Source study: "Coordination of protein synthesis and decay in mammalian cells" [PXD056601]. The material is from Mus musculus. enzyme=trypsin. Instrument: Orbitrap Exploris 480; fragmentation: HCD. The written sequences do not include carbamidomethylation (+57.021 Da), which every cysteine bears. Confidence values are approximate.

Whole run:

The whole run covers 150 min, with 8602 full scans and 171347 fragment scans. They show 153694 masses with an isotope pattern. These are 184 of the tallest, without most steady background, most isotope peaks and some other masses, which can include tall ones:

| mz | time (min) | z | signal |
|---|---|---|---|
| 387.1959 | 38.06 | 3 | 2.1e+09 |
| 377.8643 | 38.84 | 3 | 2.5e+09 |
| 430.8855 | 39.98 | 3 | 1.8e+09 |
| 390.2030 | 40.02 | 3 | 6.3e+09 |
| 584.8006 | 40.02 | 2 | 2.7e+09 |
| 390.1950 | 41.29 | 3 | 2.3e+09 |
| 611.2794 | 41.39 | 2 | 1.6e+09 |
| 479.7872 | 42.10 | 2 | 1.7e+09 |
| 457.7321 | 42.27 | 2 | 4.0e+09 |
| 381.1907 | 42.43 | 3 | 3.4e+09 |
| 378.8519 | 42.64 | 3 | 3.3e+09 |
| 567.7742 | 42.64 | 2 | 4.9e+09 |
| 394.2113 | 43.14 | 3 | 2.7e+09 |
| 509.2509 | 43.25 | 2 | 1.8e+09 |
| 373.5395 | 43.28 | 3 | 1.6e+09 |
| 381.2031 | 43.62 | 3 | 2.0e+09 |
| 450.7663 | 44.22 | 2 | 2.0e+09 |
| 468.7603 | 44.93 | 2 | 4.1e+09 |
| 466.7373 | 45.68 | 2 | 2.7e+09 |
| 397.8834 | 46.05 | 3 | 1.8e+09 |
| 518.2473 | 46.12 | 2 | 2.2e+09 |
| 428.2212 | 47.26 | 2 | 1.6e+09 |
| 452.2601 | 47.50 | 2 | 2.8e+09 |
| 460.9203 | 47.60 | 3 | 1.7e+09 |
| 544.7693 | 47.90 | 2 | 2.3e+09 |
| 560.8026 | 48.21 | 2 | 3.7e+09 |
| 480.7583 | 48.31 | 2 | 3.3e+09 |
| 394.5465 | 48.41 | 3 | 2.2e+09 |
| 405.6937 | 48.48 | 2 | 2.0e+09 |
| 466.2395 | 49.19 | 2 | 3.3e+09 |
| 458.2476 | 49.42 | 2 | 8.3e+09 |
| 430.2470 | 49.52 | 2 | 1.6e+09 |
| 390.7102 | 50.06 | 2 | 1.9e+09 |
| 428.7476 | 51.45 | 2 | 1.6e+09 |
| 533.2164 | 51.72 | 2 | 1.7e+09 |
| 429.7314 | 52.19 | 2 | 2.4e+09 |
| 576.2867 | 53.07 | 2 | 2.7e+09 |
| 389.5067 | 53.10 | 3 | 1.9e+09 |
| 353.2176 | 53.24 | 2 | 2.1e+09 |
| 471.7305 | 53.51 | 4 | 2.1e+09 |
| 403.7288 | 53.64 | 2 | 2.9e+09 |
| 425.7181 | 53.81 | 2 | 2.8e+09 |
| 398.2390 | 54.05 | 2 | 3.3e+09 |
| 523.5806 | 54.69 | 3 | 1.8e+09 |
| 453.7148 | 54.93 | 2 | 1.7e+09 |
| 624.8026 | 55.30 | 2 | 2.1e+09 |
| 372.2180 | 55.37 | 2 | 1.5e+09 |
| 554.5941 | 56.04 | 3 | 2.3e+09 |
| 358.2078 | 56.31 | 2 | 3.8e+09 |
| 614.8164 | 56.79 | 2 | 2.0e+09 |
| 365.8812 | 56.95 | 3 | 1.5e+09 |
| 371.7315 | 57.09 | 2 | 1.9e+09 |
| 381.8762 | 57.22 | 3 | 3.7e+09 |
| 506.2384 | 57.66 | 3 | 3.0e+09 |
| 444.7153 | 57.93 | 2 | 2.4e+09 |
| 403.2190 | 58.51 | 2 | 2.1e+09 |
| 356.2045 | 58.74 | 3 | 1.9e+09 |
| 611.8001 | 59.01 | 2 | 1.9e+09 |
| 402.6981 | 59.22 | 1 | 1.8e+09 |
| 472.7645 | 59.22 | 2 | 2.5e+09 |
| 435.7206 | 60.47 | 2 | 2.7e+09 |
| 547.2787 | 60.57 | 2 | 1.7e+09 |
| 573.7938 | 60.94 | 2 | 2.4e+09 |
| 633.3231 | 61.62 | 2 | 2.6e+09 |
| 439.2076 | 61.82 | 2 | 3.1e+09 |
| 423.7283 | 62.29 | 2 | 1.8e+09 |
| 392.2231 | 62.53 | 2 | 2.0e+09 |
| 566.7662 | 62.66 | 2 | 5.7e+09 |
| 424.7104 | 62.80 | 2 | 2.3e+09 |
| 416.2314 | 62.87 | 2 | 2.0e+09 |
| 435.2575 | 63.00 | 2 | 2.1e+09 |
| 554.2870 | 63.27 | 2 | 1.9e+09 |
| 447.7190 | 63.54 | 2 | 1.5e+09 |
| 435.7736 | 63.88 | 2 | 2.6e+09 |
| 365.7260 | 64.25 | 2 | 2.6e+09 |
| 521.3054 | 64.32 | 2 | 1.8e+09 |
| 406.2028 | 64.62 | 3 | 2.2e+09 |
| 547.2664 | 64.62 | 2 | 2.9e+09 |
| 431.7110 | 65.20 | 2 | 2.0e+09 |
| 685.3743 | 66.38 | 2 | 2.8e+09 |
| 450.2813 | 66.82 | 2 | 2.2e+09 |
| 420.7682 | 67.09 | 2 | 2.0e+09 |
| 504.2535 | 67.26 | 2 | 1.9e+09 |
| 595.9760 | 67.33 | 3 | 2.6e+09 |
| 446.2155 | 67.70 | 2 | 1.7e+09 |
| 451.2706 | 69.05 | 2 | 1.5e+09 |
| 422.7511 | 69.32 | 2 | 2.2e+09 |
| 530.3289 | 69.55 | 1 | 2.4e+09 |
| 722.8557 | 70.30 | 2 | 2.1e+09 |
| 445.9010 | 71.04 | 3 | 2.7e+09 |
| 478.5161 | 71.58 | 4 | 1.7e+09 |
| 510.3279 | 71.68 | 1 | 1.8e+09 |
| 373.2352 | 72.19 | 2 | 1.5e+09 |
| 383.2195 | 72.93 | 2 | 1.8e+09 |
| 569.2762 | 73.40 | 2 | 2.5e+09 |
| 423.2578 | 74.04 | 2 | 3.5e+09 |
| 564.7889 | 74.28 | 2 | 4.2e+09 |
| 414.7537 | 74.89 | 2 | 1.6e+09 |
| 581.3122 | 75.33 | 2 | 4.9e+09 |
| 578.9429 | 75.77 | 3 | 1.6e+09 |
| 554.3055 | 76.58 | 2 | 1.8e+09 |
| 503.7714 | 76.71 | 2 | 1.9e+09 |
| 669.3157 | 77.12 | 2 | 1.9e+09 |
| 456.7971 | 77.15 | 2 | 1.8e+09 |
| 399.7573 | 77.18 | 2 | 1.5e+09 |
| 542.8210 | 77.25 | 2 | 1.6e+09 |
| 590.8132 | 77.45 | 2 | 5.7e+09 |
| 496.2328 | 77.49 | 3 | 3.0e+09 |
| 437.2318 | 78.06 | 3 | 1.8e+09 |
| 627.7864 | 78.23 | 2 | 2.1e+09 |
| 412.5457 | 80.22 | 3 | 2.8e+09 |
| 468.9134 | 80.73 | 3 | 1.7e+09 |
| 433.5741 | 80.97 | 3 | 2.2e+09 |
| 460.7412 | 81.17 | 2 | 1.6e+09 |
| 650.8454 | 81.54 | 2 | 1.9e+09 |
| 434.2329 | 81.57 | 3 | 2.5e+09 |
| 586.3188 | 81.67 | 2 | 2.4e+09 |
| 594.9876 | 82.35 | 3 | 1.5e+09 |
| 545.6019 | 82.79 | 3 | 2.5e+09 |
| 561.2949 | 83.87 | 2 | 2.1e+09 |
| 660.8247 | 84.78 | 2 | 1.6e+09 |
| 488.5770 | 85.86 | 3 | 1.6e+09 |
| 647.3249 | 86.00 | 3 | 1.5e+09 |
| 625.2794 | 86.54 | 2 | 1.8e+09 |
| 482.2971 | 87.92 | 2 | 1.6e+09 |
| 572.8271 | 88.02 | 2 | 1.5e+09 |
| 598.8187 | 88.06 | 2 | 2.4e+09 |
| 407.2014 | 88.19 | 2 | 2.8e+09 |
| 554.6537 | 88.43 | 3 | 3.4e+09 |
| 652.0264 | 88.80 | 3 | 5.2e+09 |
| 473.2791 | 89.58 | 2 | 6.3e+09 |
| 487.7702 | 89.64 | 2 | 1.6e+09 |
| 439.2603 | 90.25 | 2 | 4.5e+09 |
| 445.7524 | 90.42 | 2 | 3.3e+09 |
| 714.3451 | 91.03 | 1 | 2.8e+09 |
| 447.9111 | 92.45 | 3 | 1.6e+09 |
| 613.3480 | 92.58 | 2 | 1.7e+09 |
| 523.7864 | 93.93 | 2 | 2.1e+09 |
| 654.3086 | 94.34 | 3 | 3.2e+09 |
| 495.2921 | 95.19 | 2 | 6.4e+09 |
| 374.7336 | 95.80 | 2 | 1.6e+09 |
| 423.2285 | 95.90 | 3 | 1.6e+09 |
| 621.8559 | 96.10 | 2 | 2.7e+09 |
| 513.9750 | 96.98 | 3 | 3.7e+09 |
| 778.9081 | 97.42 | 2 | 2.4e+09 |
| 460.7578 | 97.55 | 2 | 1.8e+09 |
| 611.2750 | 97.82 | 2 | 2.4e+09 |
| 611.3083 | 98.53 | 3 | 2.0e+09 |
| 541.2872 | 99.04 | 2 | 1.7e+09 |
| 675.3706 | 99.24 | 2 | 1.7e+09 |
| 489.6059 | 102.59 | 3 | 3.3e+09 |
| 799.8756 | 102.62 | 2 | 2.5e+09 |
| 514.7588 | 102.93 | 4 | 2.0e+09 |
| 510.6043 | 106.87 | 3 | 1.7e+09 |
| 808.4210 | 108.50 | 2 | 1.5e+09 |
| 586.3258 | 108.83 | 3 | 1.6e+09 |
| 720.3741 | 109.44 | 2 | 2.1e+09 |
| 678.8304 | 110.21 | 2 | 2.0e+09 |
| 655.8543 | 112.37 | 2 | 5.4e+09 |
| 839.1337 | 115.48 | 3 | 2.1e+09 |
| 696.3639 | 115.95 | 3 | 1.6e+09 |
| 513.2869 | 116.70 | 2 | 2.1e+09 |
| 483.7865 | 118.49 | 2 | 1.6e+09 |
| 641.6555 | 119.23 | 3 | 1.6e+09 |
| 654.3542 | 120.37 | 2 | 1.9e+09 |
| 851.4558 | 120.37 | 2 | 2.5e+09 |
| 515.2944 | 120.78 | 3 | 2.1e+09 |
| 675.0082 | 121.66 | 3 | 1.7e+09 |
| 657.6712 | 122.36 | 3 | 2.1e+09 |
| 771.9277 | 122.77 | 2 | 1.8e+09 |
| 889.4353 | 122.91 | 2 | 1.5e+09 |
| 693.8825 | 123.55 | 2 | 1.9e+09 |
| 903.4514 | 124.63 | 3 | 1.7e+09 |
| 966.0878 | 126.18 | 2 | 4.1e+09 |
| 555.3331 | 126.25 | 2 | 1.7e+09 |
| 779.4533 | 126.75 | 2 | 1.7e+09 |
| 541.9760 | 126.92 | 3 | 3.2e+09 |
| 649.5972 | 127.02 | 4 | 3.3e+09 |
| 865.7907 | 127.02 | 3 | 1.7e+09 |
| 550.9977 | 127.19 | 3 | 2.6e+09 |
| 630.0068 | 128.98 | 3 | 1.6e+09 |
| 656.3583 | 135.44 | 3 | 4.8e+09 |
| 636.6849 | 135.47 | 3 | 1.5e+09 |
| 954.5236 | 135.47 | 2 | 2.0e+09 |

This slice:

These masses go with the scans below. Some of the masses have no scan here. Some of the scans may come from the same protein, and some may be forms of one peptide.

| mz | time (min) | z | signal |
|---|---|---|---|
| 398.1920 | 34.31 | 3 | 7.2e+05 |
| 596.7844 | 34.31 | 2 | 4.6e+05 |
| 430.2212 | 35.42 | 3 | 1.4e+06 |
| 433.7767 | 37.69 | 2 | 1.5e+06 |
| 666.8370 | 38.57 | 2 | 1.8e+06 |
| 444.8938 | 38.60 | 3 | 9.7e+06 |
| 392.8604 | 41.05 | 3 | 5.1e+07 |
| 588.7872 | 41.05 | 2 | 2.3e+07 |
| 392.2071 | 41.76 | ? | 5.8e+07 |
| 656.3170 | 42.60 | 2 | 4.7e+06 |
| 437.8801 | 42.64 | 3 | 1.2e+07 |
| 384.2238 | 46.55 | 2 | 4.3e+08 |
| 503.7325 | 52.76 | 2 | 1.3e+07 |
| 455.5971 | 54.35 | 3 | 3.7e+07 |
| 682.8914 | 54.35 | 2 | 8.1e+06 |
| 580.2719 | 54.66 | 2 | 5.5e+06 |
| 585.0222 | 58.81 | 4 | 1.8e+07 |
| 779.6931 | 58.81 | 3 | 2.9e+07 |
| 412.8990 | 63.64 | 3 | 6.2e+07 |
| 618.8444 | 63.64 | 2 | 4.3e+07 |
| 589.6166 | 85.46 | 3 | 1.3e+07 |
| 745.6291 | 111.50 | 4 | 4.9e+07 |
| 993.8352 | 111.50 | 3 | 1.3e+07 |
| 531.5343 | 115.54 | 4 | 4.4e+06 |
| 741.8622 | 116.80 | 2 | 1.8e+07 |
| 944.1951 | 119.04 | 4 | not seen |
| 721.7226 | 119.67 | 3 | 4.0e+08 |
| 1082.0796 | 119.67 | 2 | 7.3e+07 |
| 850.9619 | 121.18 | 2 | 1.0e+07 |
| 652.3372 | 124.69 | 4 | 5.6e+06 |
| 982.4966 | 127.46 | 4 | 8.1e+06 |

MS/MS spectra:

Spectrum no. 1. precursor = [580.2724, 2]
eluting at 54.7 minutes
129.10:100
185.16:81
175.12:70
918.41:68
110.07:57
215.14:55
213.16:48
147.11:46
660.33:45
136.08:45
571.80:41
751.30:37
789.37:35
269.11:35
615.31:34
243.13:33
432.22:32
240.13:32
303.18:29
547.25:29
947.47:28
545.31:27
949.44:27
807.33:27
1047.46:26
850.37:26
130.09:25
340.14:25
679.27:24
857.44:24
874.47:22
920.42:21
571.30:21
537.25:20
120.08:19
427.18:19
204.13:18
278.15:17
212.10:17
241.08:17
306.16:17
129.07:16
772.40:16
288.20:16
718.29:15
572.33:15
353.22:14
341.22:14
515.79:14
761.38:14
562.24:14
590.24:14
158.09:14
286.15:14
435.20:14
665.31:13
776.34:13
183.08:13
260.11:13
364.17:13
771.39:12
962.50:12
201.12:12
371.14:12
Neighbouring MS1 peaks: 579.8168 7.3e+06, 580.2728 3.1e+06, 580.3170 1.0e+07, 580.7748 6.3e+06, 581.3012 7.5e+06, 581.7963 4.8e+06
Fragment assignments: 175.12 y1, 306.16 y2, 435.20 y3, 679.27 y5, 340.14 y5²⁺, 807.33 y6, 920.42 y7, 240.13 b2, 353.22 b3, 158.09 y1-NH3
Peptide: [-17.0265]-QKLQEDEMR (prob. 0.90)

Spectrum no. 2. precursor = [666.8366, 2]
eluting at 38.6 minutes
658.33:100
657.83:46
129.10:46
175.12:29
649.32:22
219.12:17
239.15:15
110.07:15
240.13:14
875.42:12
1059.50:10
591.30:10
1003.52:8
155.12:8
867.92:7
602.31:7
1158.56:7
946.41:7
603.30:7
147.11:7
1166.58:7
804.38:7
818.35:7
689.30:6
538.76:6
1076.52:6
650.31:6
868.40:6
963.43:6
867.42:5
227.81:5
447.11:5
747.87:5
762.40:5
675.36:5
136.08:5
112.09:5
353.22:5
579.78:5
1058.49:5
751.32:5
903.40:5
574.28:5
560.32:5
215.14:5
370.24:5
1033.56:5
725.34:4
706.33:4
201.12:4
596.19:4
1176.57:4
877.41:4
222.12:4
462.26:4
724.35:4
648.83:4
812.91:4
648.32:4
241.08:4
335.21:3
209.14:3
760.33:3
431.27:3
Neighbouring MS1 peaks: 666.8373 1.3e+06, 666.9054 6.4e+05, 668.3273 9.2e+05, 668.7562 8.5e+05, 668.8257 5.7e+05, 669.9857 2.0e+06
Fragment assignments: 175.12 y1, 462.26 y3, 591.30 y4, 706.33 y5, 963.43 y7, 1076.52 y8, 538.76 y8²⁺, 370.24 b3, 1158.56 b9, 579.78 b9²⁺, 574.28 y4-NH3, 689.30 y5-NH3, 818.35 y6-NH3, 946.41 y7-NH3, 1059.50 y8-NH3, 239.15 b2-H2O, 240.13 b2-NH3, 353.22 b3-NH3, 725.34 b6-NH3, 657.83 precursor-H2O²⁺, 658.33 precursor-NH3²⁺, 112.09 immonium R-NH3
Peptide: QKLQEDEMRR (prob. 0.99)

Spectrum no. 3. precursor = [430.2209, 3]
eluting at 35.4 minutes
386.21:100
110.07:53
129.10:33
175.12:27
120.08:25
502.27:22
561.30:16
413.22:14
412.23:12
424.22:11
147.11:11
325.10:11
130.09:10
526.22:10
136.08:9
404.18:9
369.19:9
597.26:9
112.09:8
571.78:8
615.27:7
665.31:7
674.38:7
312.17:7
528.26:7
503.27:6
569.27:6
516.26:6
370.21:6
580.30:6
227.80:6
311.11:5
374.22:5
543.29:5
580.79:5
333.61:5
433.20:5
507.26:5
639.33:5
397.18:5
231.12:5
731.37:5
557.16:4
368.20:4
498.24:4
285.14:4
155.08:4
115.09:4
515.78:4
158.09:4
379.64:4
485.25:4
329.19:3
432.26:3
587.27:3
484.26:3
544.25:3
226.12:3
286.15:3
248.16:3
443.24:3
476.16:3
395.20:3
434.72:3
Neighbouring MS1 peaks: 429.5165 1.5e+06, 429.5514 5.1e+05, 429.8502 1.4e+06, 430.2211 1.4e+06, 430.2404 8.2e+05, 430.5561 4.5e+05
Fragment assignments: 147.11 y1, 432.26 y3, 561.30 y4, 674.38 y5, 515.78 y8²⁺, 580.30 y9²⁺, 615.27 b5, 507.26 b8²⁺, 571.78 b9²⁺, 129.10 y1-H2O, 130.09 y1-NH3, 543.29 y4-H2O, 397.18 b3-H2O, 526.22 b4-H2O, 597.26 b5-H2O, 498.24 b8-H2O²⁺, 587.27 a5, 424.22 precursor-H2O³⁺, 112.09 immonium R-NH3
Peptide: EEREALEREK (prob. 0.99)

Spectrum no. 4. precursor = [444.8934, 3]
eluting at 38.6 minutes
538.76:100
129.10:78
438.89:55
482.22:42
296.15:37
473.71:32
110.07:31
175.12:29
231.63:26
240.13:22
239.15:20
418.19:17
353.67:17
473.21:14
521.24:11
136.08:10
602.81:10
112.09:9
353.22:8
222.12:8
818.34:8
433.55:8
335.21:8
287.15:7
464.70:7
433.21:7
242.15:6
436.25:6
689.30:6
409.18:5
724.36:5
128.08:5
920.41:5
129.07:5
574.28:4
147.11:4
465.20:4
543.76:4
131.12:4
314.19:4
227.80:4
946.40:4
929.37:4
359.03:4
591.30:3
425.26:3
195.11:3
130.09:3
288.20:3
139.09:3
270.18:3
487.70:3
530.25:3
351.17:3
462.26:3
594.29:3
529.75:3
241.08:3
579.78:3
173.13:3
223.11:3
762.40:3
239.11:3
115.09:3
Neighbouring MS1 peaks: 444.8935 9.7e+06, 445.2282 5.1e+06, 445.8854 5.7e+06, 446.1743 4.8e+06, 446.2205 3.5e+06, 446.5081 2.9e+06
The same neutral mass as scan 2, in a different charge state and at about the same time. The peaks in common include that scan's b9²⁺, y1, y3, y4 and y8²⁺.
Fragment assignments: 175.12 y1, 462.26 y3, 231.63 y3²⁺, 591.30 y4, 296.15 y4²⁺, 353.67 y5²⁺, 418.19 y6²⁺, 482.22 y7²⁺, 538.76 y8²⁺, 602.81 y9²⁺, 579.78 b9²⁺, 314.19 y2-NH3, 574.28 y4-NH3, 287.15 y4-H2O²⁺, 689.30 y5-NH3, 818.34 y6-NH3, 409.18 y6-H2O²⁺, 946.40 y7-NH3, 473.21 y7-H2O²⁺, 473.71 y7-NH3²⁺, 529.75 y8-H2O²⁺, 530.25 y8-NH3²⁺, 594.29 y9-NH3²⁺, 239.15 b2-H2O, 240.13 b2-NH3, 353.22 b3-NH3, 724.36 b6-H2O, 438.89 precursor-H2O³⁺, 242.15 int. LQ, 112.09 immonium R-NH3
Peptide: QKLQEDEMRR (prob. 0.99)

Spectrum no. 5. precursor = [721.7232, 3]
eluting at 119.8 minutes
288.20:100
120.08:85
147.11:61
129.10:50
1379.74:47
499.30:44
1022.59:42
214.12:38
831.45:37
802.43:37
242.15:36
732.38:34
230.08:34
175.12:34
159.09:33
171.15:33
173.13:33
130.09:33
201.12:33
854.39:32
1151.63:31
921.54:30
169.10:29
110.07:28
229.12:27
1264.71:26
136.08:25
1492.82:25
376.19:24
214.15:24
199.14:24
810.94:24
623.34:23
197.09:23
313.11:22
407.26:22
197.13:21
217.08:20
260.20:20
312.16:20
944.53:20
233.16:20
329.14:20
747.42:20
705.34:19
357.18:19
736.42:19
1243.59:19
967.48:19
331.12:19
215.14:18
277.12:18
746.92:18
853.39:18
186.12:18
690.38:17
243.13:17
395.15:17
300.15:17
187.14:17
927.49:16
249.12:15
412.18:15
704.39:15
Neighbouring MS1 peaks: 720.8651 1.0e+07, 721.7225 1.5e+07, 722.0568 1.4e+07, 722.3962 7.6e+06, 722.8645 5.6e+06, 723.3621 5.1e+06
Fragment assignments: 147.11 y1, 260.20 y2, 407.26 y3, 623.34 y5, 736.42 y6, 921.54 y8, 1022.59 y9, 1151.63 y10, 1264.71 y11, 1379.74 y12, 690.38 y12²⁺, 1492.82 y13, 746.92 y13²⁺, 810.94 y14²⁺, 214.12 b2, 329.14 b3, 129.10 y1-H2O, 130.09 y1-NH3, 802.43 y14-NH3²⁺, 197.09 b2-NH3, 412.18 b4-H2O, 186.12 a2, 313.11 int. NDT-H2O, 331.12 int. NDT, 357.18 int. QID, 376.19 int. DFI, 120.08 immonium F, 747.42 y13²⁺ isotope
Peptide: VNDTIQIDLETGKITDFIK (prob. 0.99)

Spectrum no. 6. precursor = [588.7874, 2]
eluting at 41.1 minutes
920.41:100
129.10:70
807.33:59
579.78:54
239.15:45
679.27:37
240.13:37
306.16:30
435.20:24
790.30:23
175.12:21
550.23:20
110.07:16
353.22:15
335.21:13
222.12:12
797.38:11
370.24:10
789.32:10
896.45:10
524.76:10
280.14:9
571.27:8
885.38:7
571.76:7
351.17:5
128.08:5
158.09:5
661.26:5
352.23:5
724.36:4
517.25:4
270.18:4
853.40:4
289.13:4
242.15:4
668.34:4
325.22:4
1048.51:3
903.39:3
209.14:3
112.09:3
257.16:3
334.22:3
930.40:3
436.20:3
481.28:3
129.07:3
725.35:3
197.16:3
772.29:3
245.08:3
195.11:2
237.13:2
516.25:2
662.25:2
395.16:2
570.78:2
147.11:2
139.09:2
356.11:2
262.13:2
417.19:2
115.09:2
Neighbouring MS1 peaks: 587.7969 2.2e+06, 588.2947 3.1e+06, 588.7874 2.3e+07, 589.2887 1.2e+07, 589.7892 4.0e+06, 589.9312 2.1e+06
Against scan 1, the neutral mass is about 17.03 Da heavier. Recurring here: that scan's y1, y2, y3, y5, y6 and y7. Shifted by that mass: that scan's b2 to 257.16, b3 to 370.24.
Fragment assignments: 175.12 y1, 306.16 y2, 435.20 y3, 550.23 y4, 679.27 y5, 807.33 y6, 920.41 y7, 1048.51 y8, 524.76 y8²⁺, 257.16 b2, 370.24 b3, 158.09 y1-NH3, 289.13 y2-NH3, 417.19 y3-H2O, 661.26 y5-H2O, 662.25 y5-NH3, 789.32 y6-H2O, 790.30 y6-NH3, 395.16 y6-H2O²⁺, 903.39 y7-NH3, 516.25 y8-NH3²⁺, 239.15 b2-H2O, 240.13 b2-NH3, 352.23 b3-H2O, 353.22 b3-NH3, 481.28 b4-NH3, 724.36 b6-H2O, 853.40 b7-H2O, 579.78 precursor-H2O²⁺, 242.15 int. LQ, 245.08 int. ED, 112.09 immonium R-NH3
Peptide: QKLQEDEMR (prob. 0.99)

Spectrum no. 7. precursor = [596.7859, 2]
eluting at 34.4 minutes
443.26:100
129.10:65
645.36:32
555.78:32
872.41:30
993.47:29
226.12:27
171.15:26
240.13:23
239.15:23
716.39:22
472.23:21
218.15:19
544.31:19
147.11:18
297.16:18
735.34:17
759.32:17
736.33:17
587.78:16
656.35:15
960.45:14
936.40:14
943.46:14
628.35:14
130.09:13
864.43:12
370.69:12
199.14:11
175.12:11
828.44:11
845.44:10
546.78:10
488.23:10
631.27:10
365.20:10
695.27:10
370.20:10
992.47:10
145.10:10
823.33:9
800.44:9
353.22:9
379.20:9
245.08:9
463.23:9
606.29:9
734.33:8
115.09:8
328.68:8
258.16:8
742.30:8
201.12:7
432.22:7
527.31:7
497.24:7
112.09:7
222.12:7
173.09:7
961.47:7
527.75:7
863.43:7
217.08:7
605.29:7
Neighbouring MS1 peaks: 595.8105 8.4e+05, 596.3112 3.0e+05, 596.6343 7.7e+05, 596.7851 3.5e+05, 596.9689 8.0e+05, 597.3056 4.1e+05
Against scan 6, the neutral mass is about 16.00 Da heavier. The peaks in common include that scan's y1. Shifted by that mass: scan 6's y5 to 695.27, y6 to 823.33, y7 to 936.40.
Fragment assignments: 175.12 y1, 695.27 y5, 823.33 y6, 936.40 y7, 258.16 y2-CH4SO, 631.27 y5-CH4SO, 872.41 y7-CH4SO, 239.15 b2-H2O, 240.13 b2-NH3, 353.22 b3-NH3, 587.78 precursor-H2O²⁺, 112.09 immonium R-NH3
Peptide: QKLQEDEM[+15.9949]R (prob. 0.90)

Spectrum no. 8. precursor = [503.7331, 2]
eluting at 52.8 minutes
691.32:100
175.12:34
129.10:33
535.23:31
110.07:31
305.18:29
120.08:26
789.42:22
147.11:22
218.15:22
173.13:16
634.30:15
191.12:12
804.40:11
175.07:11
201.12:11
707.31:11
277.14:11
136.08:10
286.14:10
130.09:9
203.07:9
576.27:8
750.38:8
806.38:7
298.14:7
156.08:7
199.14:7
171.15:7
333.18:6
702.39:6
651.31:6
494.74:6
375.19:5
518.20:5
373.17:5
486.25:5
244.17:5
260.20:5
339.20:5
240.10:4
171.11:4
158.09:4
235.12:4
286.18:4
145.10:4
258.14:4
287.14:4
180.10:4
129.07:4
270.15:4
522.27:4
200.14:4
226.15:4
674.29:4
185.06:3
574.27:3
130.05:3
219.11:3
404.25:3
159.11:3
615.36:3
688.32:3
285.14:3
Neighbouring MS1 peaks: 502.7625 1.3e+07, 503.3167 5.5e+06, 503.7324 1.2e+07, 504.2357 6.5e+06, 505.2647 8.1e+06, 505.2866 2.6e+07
Fragment assignments: 175.12 y1, 375.19 y3, 535.23 y4, 634.30 y5, 691.32 y6, 804.40 y7, 203.07 b2, 373.17 b4, 158.09 y1-NH3, 287.14 y2-NH3, 518.20 y4-NH3, 674.29 y6-NH3, 185.06 b2-H2O, 298.14 b3-H2O, 175.07 a2, 258.14 int. SIG
Peptide: DSIGVCAER (prob. 0.99)

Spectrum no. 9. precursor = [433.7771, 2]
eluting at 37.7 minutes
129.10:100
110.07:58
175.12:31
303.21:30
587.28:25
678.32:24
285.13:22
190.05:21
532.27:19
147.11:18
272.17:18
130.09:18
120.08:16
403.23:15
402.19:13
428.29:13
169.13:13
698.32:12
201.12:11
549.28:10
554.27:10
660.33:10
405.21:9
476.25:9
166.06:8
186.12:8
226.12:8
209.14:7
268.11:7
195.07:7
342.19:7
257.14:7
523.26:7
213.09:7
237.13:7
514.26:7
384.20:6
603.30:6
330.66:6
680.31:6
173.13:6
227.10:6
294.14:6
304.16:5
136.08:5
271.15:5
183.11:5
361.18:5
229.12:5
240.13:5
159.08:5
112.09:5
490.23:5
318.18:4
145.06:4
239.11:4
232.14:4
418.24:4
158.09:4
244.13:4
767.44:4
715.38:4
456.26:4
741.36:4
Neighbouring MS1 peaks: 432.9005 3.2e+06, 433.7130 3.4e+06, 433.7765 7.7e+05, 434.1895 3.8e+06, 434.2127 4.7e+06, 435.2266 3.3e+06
Fragment assignments: none made
Peptide: unidentified
Part of the spectrum fits: NRAPDSGAEVER, charge 3, m/z 434.21; its peaks: 175.12 y1, 271.15 b2, 304.16 y2, 342.19 b3, 403.23 y3, 532.27 y4, 554.27 b5, 660.33 y6, 698.32 b7

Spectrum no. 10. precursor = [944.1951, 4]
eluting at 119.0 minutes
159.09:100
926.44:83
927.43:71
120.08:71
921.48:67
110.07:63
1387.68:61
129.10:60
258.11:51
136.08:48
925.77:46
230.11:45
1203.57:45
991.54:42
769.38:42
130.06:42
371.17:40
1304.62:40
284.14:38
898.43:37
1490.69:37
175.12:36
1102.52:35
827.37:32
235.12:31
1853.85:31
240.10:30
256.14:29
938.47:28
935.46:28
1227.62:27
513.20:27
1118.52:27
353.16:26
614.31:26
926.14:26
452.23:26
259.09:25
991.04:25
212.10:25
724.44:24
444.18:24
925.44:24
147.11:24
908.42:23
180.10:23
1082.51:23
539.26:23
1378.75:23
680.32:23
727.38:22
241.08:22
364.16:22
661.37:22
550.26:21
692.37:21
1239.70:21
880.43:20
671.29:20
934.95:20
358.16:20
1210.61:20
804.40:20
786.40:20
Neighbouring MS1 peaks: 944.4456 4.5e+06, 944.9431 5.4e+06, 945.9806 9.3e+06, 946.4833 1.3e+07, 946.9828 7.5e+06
Fragment assignments: 175.12 y1, 769.38 y7, 898.43 y8, 1102.52 y10, 1203.57 y11, 1304.62 y12, 1490.69 y13, 1853.85 y16, 927.43 y16²⁺, 1387.68 y25²⁺, 925.44 y25³⁺, 258.11 b2, 444.18 b3, 880.43 y8-H2O, 1118.52 y20-H2O²⁺, 240.10 b2-H2O, 241.08 b2-NH3, 513.20 b4-H2O, 230.11 a2, 235.12 int. PH, 256.14 int. PW-CO, 284.14 int. PW, 364.16 int. PHE, 371.17 int. WSP, 110.07 immonium H, 120.08 immonium F, 136.08 immonium Y, 159.09 immonium W, 925.77 y25³⁺ isotope
Peptide: QEWSPWSVPQTGHSTLVPHEWTTGFEGYSLSSR (prob. 0.90)

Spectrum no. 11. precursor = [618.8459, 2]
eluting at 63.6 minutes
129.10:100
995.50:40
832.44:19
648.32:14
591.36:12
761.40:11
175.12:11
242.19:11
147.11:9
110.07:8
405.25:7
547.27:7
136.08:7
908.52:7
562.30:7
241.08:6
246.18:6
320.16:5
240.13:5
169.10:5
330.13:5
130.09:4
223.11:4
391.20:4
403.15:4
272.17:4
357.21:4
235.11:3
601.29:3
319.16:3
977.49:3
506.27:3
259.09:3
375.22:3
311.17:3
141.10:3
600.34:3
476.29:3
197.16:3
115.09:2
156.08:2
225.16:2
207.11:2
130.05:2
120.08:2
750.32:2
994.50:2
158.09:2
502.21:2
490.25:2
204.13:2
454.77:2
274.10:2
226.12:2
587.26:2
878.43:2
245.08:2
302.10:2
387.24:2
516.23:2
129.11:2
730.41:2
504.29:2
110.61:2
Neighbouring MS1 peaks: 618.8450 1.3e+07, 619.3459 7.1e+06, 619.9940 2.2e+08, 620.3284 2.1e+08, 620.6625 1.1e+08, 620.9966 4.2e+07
Fragment assignments: 147.11 y1, 246.18 y2, 375.22 y3, 490.25 y4, 547.27 y5, 648.32 y6, 761.40 y7, 832.44 y8, 995.50 y9, 562.30 y10²⁺, 242.19 b2, 405.25 b3, 476.29 b4, 129.10 y1-H2O, 130.09 y1-NH3, 357.21 y3-H2O, 977.49 y9-H2O, 225.16 b2-NH3, 387.24 b3-H2O, 730.41 b7-NH3, 274.10 int. TGD, 302.10 int. GDE, 403.15 int. TGDE, 136.08 immonium Y
Peptide: LKYALTGDEVK (prob. 0.99)

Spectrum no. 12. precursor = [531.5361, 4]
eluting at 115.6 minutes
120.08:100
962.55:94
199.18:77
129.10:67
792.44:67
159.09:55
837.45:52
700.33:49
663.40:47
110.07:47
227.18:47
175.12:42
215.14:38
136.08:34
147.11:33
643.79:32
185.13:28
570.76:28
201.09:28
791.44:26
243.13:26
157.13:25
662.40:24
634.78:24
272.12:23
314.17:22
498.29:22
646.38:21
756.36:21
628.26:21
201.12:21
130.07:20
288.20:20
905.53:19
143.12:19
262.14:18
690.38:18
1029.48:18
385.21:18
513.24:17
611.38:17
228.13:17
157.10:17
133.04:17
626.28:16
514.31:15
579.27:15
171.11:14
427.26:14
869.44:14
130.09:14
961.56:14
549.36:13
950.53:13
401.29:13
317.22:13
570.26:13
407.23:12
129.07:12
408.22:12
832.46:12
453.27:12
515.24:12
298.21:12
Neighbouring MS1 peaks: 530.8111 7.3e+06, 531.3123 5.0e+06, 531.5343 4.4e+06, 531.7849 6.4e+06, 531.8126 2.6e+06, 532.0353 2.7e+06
Fragment assignments: 147.11 y1, 262.14 y2, 513.24 y4, 628.26 y5, 756.36 y6, 869.44 y7, 1029.48 y8, 515.24 y8²⁺, 579.27 y9²⁺, 643.79 y10²⁺, 700.33 y11²⁺, 227.18 b2, 611.38 b6, 129.10 y1-H2O, 130.09 y1-NH3, 570.26 y9-H2O²⁺, 570.76 y9-NH3²⁺, 634.78 y10-H2O²⁺, 199.18 a2, 272.12 int. AEA, 298.21 int. LLA, 314.17 int. LAE, 385.21 int. LAEA, 427.26 int. LLAE, 110.07 immonium H, 133.04 immonium C(cam)
Peptide: LLLAEALLEQCLKDNHDK (prob. 0.99)

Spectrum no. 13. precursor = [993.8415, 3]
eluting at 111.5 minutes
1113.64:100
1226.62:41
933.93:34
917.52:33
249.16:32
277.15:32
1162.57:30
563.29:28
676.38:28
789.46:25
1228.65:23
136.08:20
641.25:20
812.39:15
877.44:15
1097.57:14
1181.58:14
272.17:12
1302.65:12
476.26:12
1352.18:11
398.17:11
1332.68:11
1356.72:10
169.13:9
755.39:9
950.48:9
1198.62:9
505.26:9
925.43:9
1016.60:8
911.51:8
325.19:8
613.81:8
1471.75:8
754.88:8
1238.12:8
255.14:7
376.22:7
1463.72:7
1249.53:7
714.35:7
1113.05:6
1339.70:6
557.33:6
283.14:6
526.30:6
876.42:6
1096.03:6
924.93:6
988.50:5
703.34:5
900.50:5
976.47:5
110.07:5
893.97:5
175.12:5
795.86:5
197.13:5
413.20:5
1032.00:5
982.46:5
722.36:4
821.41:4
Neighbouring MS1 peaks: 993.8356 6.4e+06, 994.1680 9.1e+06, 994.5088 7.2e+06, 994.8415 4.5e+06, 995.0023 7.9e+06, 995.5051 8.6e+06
Fragment assignments: 175.12 y1, 272.17 y2, 476.26 y4, 563.29 y5, 676.38 y6, 789.46 y7, 917.52 y8, 1113.64 y10, 557.33 y10²⁺, 1356.72 y12, 1471.75 y13, 877.44 y16²⁺, 1113.05 y20²⁺, 1181.58 y21²⁺, 1238.12 y22²⁺, 1302.65 y23²⁺, 1352.18 y24²⁺, 277.15 b2, 376.22 b3, 505.26 b4, 911.51 b7, 1097.57 b9, 1226.62 b10, 613.81 b10²⁺, 754.88 b13²⁺, 812.39 b14²⁺, 876.42 b15²⁺, 933.93 b16²⁺, 982.46 b17²⁺, 1032.00 b18²⁺, 1096.03 b19²⁺, 255.14 y2-NH3, 900.50 y8-NH3, 1339.70 y12-NH3, 924.93 b16-H2O²⁺, 925.43 b16-NH3²⁺, 249.16 a2, 1198.62 a10, 169.13 int. PV-CO, 197.13 int. PV, 283.14 int. PGQ, 325.19 int. PVQ, 398.17 int. PGQD, 641.25 int. PGQDQD, 110.07 immonium H, 136.08 immonium Y
Peptide: LYVELHRGEEPGQDQDPVQLLSGFPR (prob. 0.90)

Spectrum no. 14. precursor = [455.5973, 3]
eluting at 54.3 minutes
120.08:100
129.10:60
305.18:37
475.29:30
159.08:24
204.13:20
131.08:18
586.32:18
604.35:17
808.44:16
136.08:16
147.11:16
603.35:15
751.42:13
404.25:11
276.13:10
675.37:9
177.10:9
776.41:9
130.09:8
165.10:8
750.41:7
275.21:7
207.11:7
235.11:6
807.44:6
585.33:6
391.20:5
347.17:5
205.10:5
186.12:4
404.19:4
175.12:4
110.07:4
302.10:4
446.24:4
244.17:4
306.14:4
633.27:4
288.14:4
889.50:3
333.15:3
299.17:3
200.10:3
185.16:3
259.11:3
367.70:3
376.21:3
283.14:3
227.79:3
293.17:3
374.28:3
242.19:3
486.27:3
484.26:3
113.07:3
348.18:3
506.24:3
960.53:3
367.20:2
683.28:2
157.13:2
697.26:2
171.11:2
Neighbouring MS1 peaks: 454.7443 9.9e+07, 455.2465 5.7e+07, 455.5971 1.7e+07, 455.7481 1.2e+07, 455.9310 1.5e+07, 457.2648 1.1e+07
Relative to scan 11, the neutral mass is about 128.09 Da heavier. The peaks in common include that scan's b2 and y1. Moved by the same mass: that scan's y2 to 374.28 (y3 here), y5 to 675.37 (y6 here), y6 to 776.41 (y7 here), y7 to 889.50 (y8 here), y8 to 960.53 (y9 here).
Fragment assignments: 147.11 y1, 275.21 y2, 374.28 y3, 675.37 y6, 776.41 y7, 889.50 y8, 960.53 y9, 242.19 b2, 129.10 y1-H2O, 130.09 y1-NH3, 136.08 immonium Y
Peptide: LKYALTGDEVKK (prob. 0.90)

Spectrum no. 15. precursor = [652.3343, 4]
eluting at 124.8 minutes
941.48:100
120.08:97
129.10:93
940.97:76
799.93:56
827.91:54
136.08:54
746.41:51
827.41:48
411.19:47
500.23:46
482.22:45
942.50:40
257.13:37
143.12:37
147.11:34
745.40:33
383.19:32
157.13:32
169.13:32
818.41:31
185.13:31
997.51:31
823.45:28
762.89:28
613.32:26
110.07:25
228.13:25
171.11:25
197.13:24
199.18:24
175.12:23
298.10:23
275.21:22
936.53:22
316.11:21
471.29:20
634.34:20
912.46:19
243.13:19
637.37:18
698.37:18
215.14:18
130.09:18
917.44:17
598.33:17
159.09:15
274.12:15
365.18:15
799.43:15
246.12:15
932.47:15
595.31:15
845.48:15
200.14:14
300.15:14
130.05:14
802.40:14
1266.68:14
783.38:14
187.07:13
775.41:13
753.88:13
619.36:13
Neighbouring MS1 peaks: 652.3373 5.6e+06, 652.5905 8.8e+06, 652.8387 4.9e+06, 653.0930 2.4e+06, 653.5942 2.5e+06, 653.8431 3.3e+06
Fragment assignments: 147.11 y1, 275.21 y2, 637.37 y5, 823.45 y6, 936.53 y7, 1266.68 y10, 698.37 y11²⁺, 762.89 y12²⁺, 827.41 y13²⁺, 912.46 y15²⁺, 940.97 y16²⁺, 997.51 y17²⁺, 187.07 b2, 316.11 b3, 500.23 b5, 613.32 b6, 129.10 y1-H2O, 130.09 y1-NH3, 619.36 y5-H2O, 753.88 y12-H2O²⁺, 818.41 y13-H2O²⁺, 932.47 y16-NH3²⁺, 298.10 b3-H2O, 411.19 b4-H2O, 482.22 b5-H2O, 595.31 b6-H2O, 143.12 int. LG-CO, 157.13 int. IA-CO, 171.11 int. LG, 185.13 int. IA, 215.14 int. EI-CO, 228.13 int. LGG, 243.13 int. EI, 300.15 int. GEI, 120.08 immonium F, 159.09 immonium W, 827.91 y13²⁺ isotope, 941.48 y16²⁺ isotope
Peptide: EGEIAILGGIEEESDKLWNFTKK (prob. 0.90)

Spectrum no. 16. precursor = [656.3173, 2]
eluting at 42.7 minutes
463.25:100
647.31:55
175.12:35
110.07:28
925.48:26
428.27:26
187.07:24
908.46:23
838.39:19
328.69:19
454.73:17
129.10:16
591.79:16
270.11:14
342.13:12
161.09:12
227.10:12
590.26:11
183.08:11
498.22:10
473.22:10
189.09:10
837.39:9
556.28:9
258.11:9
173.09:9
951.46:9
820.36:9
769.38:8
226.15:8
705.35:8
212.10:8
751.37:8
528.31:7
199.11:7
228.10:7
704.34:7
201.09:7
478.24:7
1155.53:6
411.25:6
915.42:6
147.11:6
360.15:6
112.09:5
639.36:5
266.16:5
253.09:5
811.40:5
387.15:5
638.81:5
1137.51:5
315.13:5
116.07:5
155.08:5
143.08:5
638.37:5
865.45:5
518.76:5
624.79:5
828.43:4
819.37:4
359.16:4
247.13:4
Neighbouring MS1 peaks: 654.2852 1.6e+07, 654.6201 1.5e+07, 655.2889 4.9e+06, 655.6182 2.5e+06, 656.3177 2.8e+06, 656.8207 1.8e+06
Fragment assignments: 175.12 y1, 428.27 y3, 828.43 y7, 925.48 y8, 463.25 y8²⁺, 556.28 y10²⁺, 591.79 y11²⁺, 201.09 b2, 258.11 b3, 387.15 b4, 1137.51 b11, 411.25 y3-NH3, 638.37 y5-H2O, 639.36 y5-NH3, 811.40 y7-NH3, 908.46 y8-NH3, 454.73 y8-NH3²⁺, 518.76 y9-H2O²⁺, 183.08 b2-H2O, 173.09 a2, 359.16 a4, 647.31 precursor-H2O²⁺, 155.08 int. PG, 187.07 int. GE, 199.11 int. EP-CO, 227.10 int. EP, 270.11 int. PGD, 498.22 int. PGDVE, 112.09 immonium R-NH3
Peptide: EAGEPGDVEPRR (prob. 0.99)

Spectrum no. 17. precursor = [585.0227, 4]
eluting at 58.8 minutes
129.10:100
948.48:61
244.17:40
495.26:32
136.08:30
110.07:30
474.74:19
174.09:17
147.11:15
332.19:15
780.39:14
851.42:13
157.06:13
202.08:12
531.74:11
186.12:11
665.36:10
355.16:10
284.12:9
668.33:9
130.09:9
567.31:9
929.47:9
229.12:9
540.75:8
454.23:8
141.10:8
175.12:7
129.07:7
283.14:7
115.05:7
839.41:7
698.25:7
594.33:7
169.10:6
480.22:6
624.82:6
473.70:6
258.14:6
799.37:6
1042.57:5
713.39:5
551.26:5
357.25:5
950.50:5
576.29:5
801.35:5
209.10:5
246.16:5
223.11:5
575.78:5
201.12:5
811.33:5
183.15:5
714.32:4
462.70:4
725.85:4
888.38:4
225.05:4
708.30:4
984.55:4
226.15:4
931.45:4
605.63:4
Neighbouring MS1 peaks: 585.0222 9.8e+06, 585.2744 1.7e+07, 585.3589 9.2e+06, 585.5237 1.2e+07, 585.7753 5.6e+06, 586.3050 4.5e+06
Fragment assignments: 147.11 y1, 332.19 y3, 495.26 y4, 594.33 y5, 665.36 y6, 780.39 y7, 851.42 y8, 948.48 y9, 474.74 y9²⁺, 567.31 y11²⁺, 624.82 y12²⁺, 668.33 y13²⁺, 725.85 y14²⁺, 839.41 y17²⁺, 605.63 y18³⁺, 202.08 b2, 129.10 y1-H2O, 130.09 y1-NH3, 258.14 y2-NH3, 931.45 y9-NH3, 174.09 a2, 115.05 int. GG, 141.10 int. PA-CO, 169.10 int. PA, 186.12 int. GK, 201.12 int. LD-CO, 209.10 int. AH, 226.15 int. KP, 229.12 int. LD, 284.12 int. PAD, 355.16 int. PADA, 454.23 int. PADAV, 110.07 immonium H, 136.08 immonium Y
Peptide: NSSYAHGGLDSN[+0.9840]GKPADAVYGQK (prob. 0.98)

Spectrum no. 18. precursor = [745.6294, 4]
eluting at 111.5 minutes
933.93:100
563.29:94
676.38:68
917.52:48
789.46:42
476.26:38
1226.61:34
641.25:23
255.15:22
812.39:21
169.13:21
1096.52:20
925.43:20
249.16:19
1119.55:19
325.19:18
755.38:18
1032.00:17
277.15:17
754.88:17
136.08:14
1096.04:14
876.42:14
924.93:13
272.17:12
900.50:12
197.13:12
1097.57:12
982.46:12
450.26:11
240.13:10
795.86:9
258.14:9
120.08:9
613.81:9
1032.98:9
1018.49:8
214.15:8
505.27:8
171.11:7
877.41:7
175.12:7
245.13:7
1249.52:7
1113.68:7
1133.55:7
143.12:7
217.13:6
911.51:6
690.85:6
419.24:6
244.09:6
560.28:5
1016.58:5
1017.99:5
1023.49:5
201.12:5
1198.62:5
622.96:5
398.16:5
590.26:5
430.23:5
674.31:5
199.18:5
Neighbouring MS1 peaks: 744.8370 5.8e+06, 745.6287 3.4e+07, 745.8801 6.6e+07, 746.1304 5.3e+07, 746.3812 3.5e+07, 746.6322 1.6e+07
Same neutral mass as scan 13, in a different charge state and at about the same time. Shared peaks include that scan's b18²⁺, y1, y2, y4, y5, y6, y7 and y8.
Fragment assignments: 175.12 y1, 272.17 y2, 419.24 y3, 476.26 y4, 563.29 y5, 676.38 y6, 789.46 y7, 917.52 y8, 1016.58 y9, 277.15 b2, 505.27 b4, 911.51 b7, 1097.57 b9, 1226.61 b10, 613.81 b10²⁺, 690.85 b12²⁺, 754.88 b13²⁺, 812.39 b14²⁺, 876.42 b15²⁺, 933.93 b16²⁺, 622.96 b16³⁺, 982.46 b17²⁺, 1032.00 b18²⁺, 255.15 y2-NH3, 900.50 y8-NH3, 450.26 y8-H2O²⁺, 924.93 b16-H2O²⁺, 925.43 b16-NH3²⁺, 249.16 a2, 1198.62 a10, 169.13 int. PV-CO, 197.13 int. PV, 201.12 int. LS, 217.13 int. FP-CO, 244.09 int. QD, 245.13 int. FP, 325.19 int. PVQ, 398.16 int. PGQD, 641.25 int. PGQDQD, 120.08 immonium F, 136.08 immonium Y, 755.38 b13²⁺ isotope
Peptide: LYVELHRGEEPGQDQDPVQLLSGFPR (prob. 0.99)
Likely also present: AVSLPFSVVCPDAK, charge 2, m/z 745.39; its peaks: 171.11 b2, 258.14 b3, 430.23 y4, 590.26 y5, 1119.55 y10

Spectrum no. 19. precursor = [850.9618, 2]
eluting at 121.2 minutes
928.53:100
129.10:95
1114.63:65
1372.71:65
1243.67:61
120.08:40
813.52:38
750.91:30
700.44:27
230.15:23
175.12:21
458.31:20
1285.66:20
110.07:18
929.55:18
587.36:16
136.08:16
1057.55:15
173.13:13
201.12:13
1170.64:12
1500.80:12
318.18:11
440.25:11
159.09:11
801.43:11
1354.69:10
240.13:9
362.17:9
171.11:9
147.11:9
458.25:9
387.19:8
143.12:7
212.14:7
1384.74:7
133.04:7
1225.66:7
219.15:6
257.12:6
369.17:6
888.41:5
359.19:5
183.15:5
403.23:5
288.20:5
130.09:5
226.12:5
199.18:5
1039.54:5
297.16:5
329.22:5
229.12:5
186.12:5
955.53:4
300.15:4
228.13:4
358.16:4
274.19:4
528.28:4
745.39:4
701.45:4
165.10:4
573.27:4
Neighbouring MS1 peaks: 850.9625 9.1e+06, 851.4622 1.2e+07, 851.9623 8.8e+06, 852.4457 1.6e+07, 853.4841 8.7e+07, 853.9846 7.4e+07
Fragment assignments: 175.12 y1, 288.20 y2, 458.31 y4, 587.36 y5, 700.44 y6, 813.52 y7, 1114.63 y9, 1243.67 y10, 1372.71 y11, 1500.80 y12, 750.91 y12²⁺, 801.43 y13²⁺, 201.12 b2, 329.22 b3, 888.41 b7, 1225.66 y10-H2O, 1354.69 y11-H2O, 440.25 b4-H2O, 173.13 a2, 212.14 int. TK-H2O, 229.12 int. DI, 230.15 int. TK, 300.15 int. IEG, 359.19 int. TKE, 369.17 int. KEE-H2O, 387.19 int. KEE, 573.27 int. KEEW, 159.09 immonium W
Peptide: VTKEEWDIIEGLIR (prob. 0.99)
Likely also present: AVFVDLEPTVIDEVR, charge 2, m/z 851.46; its peaks: 171.11 b2, 274.19 y2, 318.18 b3, 403.23 y3, 1057.55 y9, 1170.64 y10, 1285.66 y11, 1384.74 y12

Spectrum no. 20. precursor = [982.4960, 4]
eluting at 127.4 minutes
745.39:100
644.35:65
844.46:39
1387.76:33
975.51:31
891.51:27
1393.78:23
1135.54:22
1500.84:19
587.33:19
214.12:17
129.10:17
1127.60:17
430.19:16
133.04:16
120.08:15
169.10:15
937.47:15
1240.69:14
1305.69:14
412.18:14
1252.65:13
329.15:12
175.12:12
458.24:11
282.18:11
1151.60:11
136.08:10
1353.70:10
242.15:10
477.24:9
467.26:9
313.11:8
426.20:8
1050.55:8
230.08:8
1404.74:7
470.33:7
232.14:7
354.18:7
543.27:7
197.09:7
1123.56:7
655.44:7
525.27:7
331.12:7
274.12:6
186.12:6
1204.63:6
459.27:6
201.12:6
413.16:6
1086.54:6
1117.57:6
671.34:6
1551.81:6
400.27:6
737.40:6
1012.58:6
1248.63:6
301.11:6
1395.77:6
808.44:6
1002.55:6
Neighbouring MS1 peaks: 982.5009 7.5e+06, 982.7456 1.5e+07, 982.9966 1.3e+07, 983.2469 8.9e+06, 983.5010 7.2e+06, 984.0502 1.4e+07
Fragment assignments: 175.12 y1, 232.14 y2, 459.27 y4, 587.33 y6, 644.35 y7, 745.39 y8, 844.46 y9, 975.51 y10, 1135.54 y11, 214.12 b2, 329.15 b3, 430.19 b4, 671.34 b6, 197.09 b2-NH3, 412.18 b4-H2O, 413.16 b4-NH3, 525.27 b5-H2O, 1123.56 b10-H2O, 186.12 a2, 201.12 int. VT, 230.08 int. ND, 242.15 int. IQ, 274.12 int. LC, 313.11 int. NDT-H2O, 331.12 int. NDT, 120.08 immonium F, 133.04 immonium C(cam)
Peptide: VNDTIQIDLETGKITDFIKFDTGNLCMVTGGANLGR (prob. 0.90)

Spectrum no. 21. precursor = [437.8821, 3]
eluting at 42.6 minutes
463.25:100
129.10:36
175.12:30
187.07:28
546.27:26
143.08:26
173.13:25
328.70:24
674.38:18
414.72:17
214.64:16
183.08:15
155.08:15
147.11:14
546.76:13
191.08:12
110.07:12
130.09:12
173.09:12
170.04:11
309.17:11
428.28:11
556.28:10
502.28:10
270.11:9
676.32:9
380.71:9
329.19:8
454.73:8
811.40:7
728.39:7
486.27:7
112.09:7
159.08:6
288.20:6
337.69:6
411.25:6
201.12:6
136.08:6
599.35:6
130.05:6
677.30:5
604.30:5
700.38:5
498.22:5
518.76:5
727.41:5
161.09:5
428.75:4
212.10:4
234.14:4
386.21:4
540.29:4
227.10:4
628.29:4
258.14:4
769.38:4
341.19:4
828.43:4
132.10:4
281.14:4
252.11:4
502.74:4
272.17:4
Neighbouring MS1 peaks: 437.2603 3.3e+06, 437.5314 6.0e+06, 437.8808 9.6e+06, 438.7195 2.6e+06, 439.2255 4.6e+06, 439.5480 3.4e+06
The same neutral mass as scan 16, at another charge and at about the same time. Shared peaks include scan 16's y1, y7, y8²⁺ and y10²⁺.
Fragment assignments: 175.12 y1, 214.64 y3²⁺, 328.70 y5²⁺, 386.21 y6²⁺, 828.43 y7, 414.72 y7²⁺, 463.25 y8²⁺, 556.28 y10²⁺, 411.25 y3-NH3, 540.29 y4-NH3, 811.40 y7-NH3, 454.73 y8-NH3²⁺, 518.76 y9-H2O²⁺, 183.08 b2-H2O, 173.09 a2, 270.11 int. PGD, 498.22 int. PGDVE, 112.09 immonium R-NH3
Peptide: EAGEPGDVEPRR (prob. 0.99)

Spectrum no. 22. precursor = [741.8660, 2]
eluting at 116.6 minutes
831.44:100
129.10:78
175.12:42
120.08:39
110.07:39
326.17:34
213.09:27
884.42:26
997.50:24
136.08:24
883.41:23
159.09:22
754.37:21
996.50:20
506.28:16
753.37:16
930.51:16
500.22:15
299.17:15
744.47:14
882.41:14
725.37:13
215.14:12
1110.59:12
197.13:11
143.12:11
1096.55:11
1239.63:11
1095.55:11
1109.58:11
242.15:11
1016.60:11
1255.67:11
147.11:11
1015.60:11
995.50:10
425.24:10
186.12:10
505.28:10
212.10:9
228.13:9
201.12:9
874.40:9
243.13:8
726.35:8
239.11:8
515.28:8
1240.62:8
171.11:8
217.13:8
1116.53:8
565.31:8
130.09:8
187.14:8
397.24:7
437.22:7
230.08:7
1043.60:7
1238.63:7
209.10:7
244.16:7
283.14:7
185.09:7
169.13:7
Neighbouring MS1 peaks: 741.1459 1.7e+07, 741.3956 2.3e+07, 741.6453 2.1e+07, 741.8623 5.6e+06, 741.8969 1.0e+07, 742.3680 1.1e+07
Fragment assignments: 147.11 y1, 997.50 y9, 1110.59 y10, 1239.63 y11, 130.09 y1-NH3, 120.08 immonium F
Peptide: KDEISVDSLDFSK (prob. 0.90)

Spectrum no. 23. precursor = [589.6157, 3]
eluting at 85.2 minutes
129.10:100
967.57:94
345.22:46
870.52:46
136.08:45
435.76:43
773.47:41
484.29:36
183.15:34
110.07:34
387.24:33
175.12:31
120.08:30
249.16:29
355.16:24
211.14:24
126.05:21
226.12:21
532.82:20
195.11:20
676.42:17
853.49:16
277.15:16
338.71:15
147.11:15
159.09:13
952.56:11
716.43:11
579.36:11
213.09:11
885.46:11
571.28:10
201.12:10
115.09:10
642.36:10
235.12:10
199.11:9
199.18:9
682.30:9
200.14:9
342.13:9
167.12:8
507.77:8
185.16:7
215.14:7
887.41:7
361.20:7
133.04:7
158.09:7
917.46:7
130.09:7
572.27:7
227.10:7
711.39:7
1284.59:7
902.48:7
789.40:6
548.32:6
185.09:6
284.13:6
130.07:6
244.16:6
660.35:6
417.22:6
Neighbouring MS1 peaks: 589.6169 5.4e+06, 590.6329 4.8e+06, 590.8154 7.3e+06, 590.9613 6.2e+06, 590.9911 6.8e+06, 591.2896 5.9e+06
Fragment assignments: 175.12 y1, 226.12 y3²⁺, 682.30 y5, 215.14 b2, 887.41 b7, 158.09 y1-NH3, 120.08 immonium F, 133.04 immonium C(cam)
Peptide: LTEREEEVVACFER (prob. 0.90)

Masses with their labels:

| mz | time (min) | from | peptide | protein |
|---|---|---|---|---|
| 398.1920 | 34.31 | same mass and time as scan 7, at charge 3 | QKLQEDEM[+15.9949]R | Ubxn1 |
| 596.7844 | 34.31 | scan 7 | QKLQEDEM[+15.9949]R | Ubxn1 |
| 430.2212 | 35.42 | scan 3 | EEREALEREK | Ubxn1 |
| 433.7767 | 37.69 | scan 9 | unknown | - |
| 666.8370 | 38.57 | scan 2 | QKLQEDEMRR | Ubxn1 |
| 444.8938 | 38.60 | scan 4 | QKLQEDEMRR | Ubxn1 |
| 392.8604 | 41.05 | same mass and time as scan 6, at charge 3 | QKLQEDEMR | Ubxn1 |
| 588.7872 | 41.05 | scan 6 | QKLQEDEMR | Ubxn1 |
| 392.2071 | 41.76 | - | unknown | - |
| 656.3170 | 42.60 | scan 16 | EAGEPGDVEPRR | G3bp1 |
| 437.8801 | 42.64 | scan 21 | EAGEPGDVEPRR | G3bp1 |
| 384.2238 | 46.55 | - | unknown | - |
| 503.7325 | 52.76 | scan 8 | DSIGVCAER | Crlf3 |
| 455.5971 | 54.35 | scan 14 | LKYALTGDEVKK | Rps4x |
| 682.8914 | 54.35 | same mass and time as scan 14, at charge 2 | LKYALTGDEVKK | Rps4x |
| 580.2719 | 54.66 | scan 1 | [-17.0265]-QKLQEDEMR | Ubxn1 |
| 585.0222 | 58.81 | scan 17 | NSSYAHGGLDSN[+0.9840]GKPADAVYGQK | G3bp1 |
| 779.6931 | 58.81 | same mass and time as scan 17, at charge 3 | NSSYAHGGLDSN[+0.9840]GKPADAVYGQK | G3bp1 |
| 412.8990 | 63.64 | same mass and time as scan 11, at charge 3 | LKYALTGDEVK | Rps4x |
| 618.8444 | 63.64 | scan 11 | LKYALTGDEVK | Rps4x |
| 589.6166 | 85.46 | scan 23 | LTEREEEVVACFER | Ttc7a |
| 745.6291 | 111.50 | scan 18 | LYVELHRGEEPGQDQDPVQLLSGFPR | Ubxn1 |
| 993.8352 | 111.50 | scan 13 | LYVELHRGEEPGQDQDPVQLLSGFPR | Ubxn1 |
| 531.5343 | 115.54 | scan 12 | LLLAEALLEQCLKDNHDK | Ttc7a |
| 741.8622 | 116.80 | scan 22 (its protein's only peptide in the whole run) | KDEISVDSLDFSK | Ppp2r2b (rests on one peptide) |
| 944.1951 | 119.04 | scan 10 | QEWSPWSVPQTGHSTLVPHEWTTGFEGYSLSSR | Crlf3 |
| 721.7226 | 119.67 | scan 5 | VNDTIQIDLETGKITDFIK | Rps4x |
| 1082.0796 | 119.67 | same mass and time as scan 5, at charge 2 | VNDTIQIDLETGKITDFIK | Rps4x |
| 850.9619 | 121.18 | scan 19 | VTKEEWDIIEGLIR | Decr1 |
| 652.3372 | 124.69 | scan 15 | EGEIAILGGIEEESDKLWNFTKK | Crlf3 |
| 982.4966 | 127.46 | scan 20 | VNDTIQIDLETGKITDFIKFDTGNLCMVTGGANLGR | Rps4x |

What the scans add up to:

- Scans 1, 2, 3, 4, 6, 7, 13 and 18: 4 peptides of UBX domain-containing protein 1 (Ubxn1, Q922Y1). These scans cover residues 113-122, 136-145 and 241-266 of its 297 residues.
- Scans 5, 11, 14 and 20: 4 peptides of Small ribosomal subunit protein eS4 (Rps4x, P62702). These scans cover residues 52-63 and 156-191 of its 263 residues.
- Scans 8, 10 and 15: 3 peptides of Cytokine receptor-like factor 3 (Crlf3, Q9Z2L7). These scans cover residues 112-134, 257-289 and 331-339 of its 442 residues.
- Scans 12 and 23: 2 peptides of Tetratricopeptide repeat protein 7A (Ttc7a, Q8BGB2). These scans cover residues 68-85 and 190-203 of its 858 residues.
- Scans 16, 17 and 21: 2 peptides of Ras GTPase-activating protein-binding protein 1 (G3bp1, P97855). These scans cover residues 37-59 and 319-330 of its 465 residues.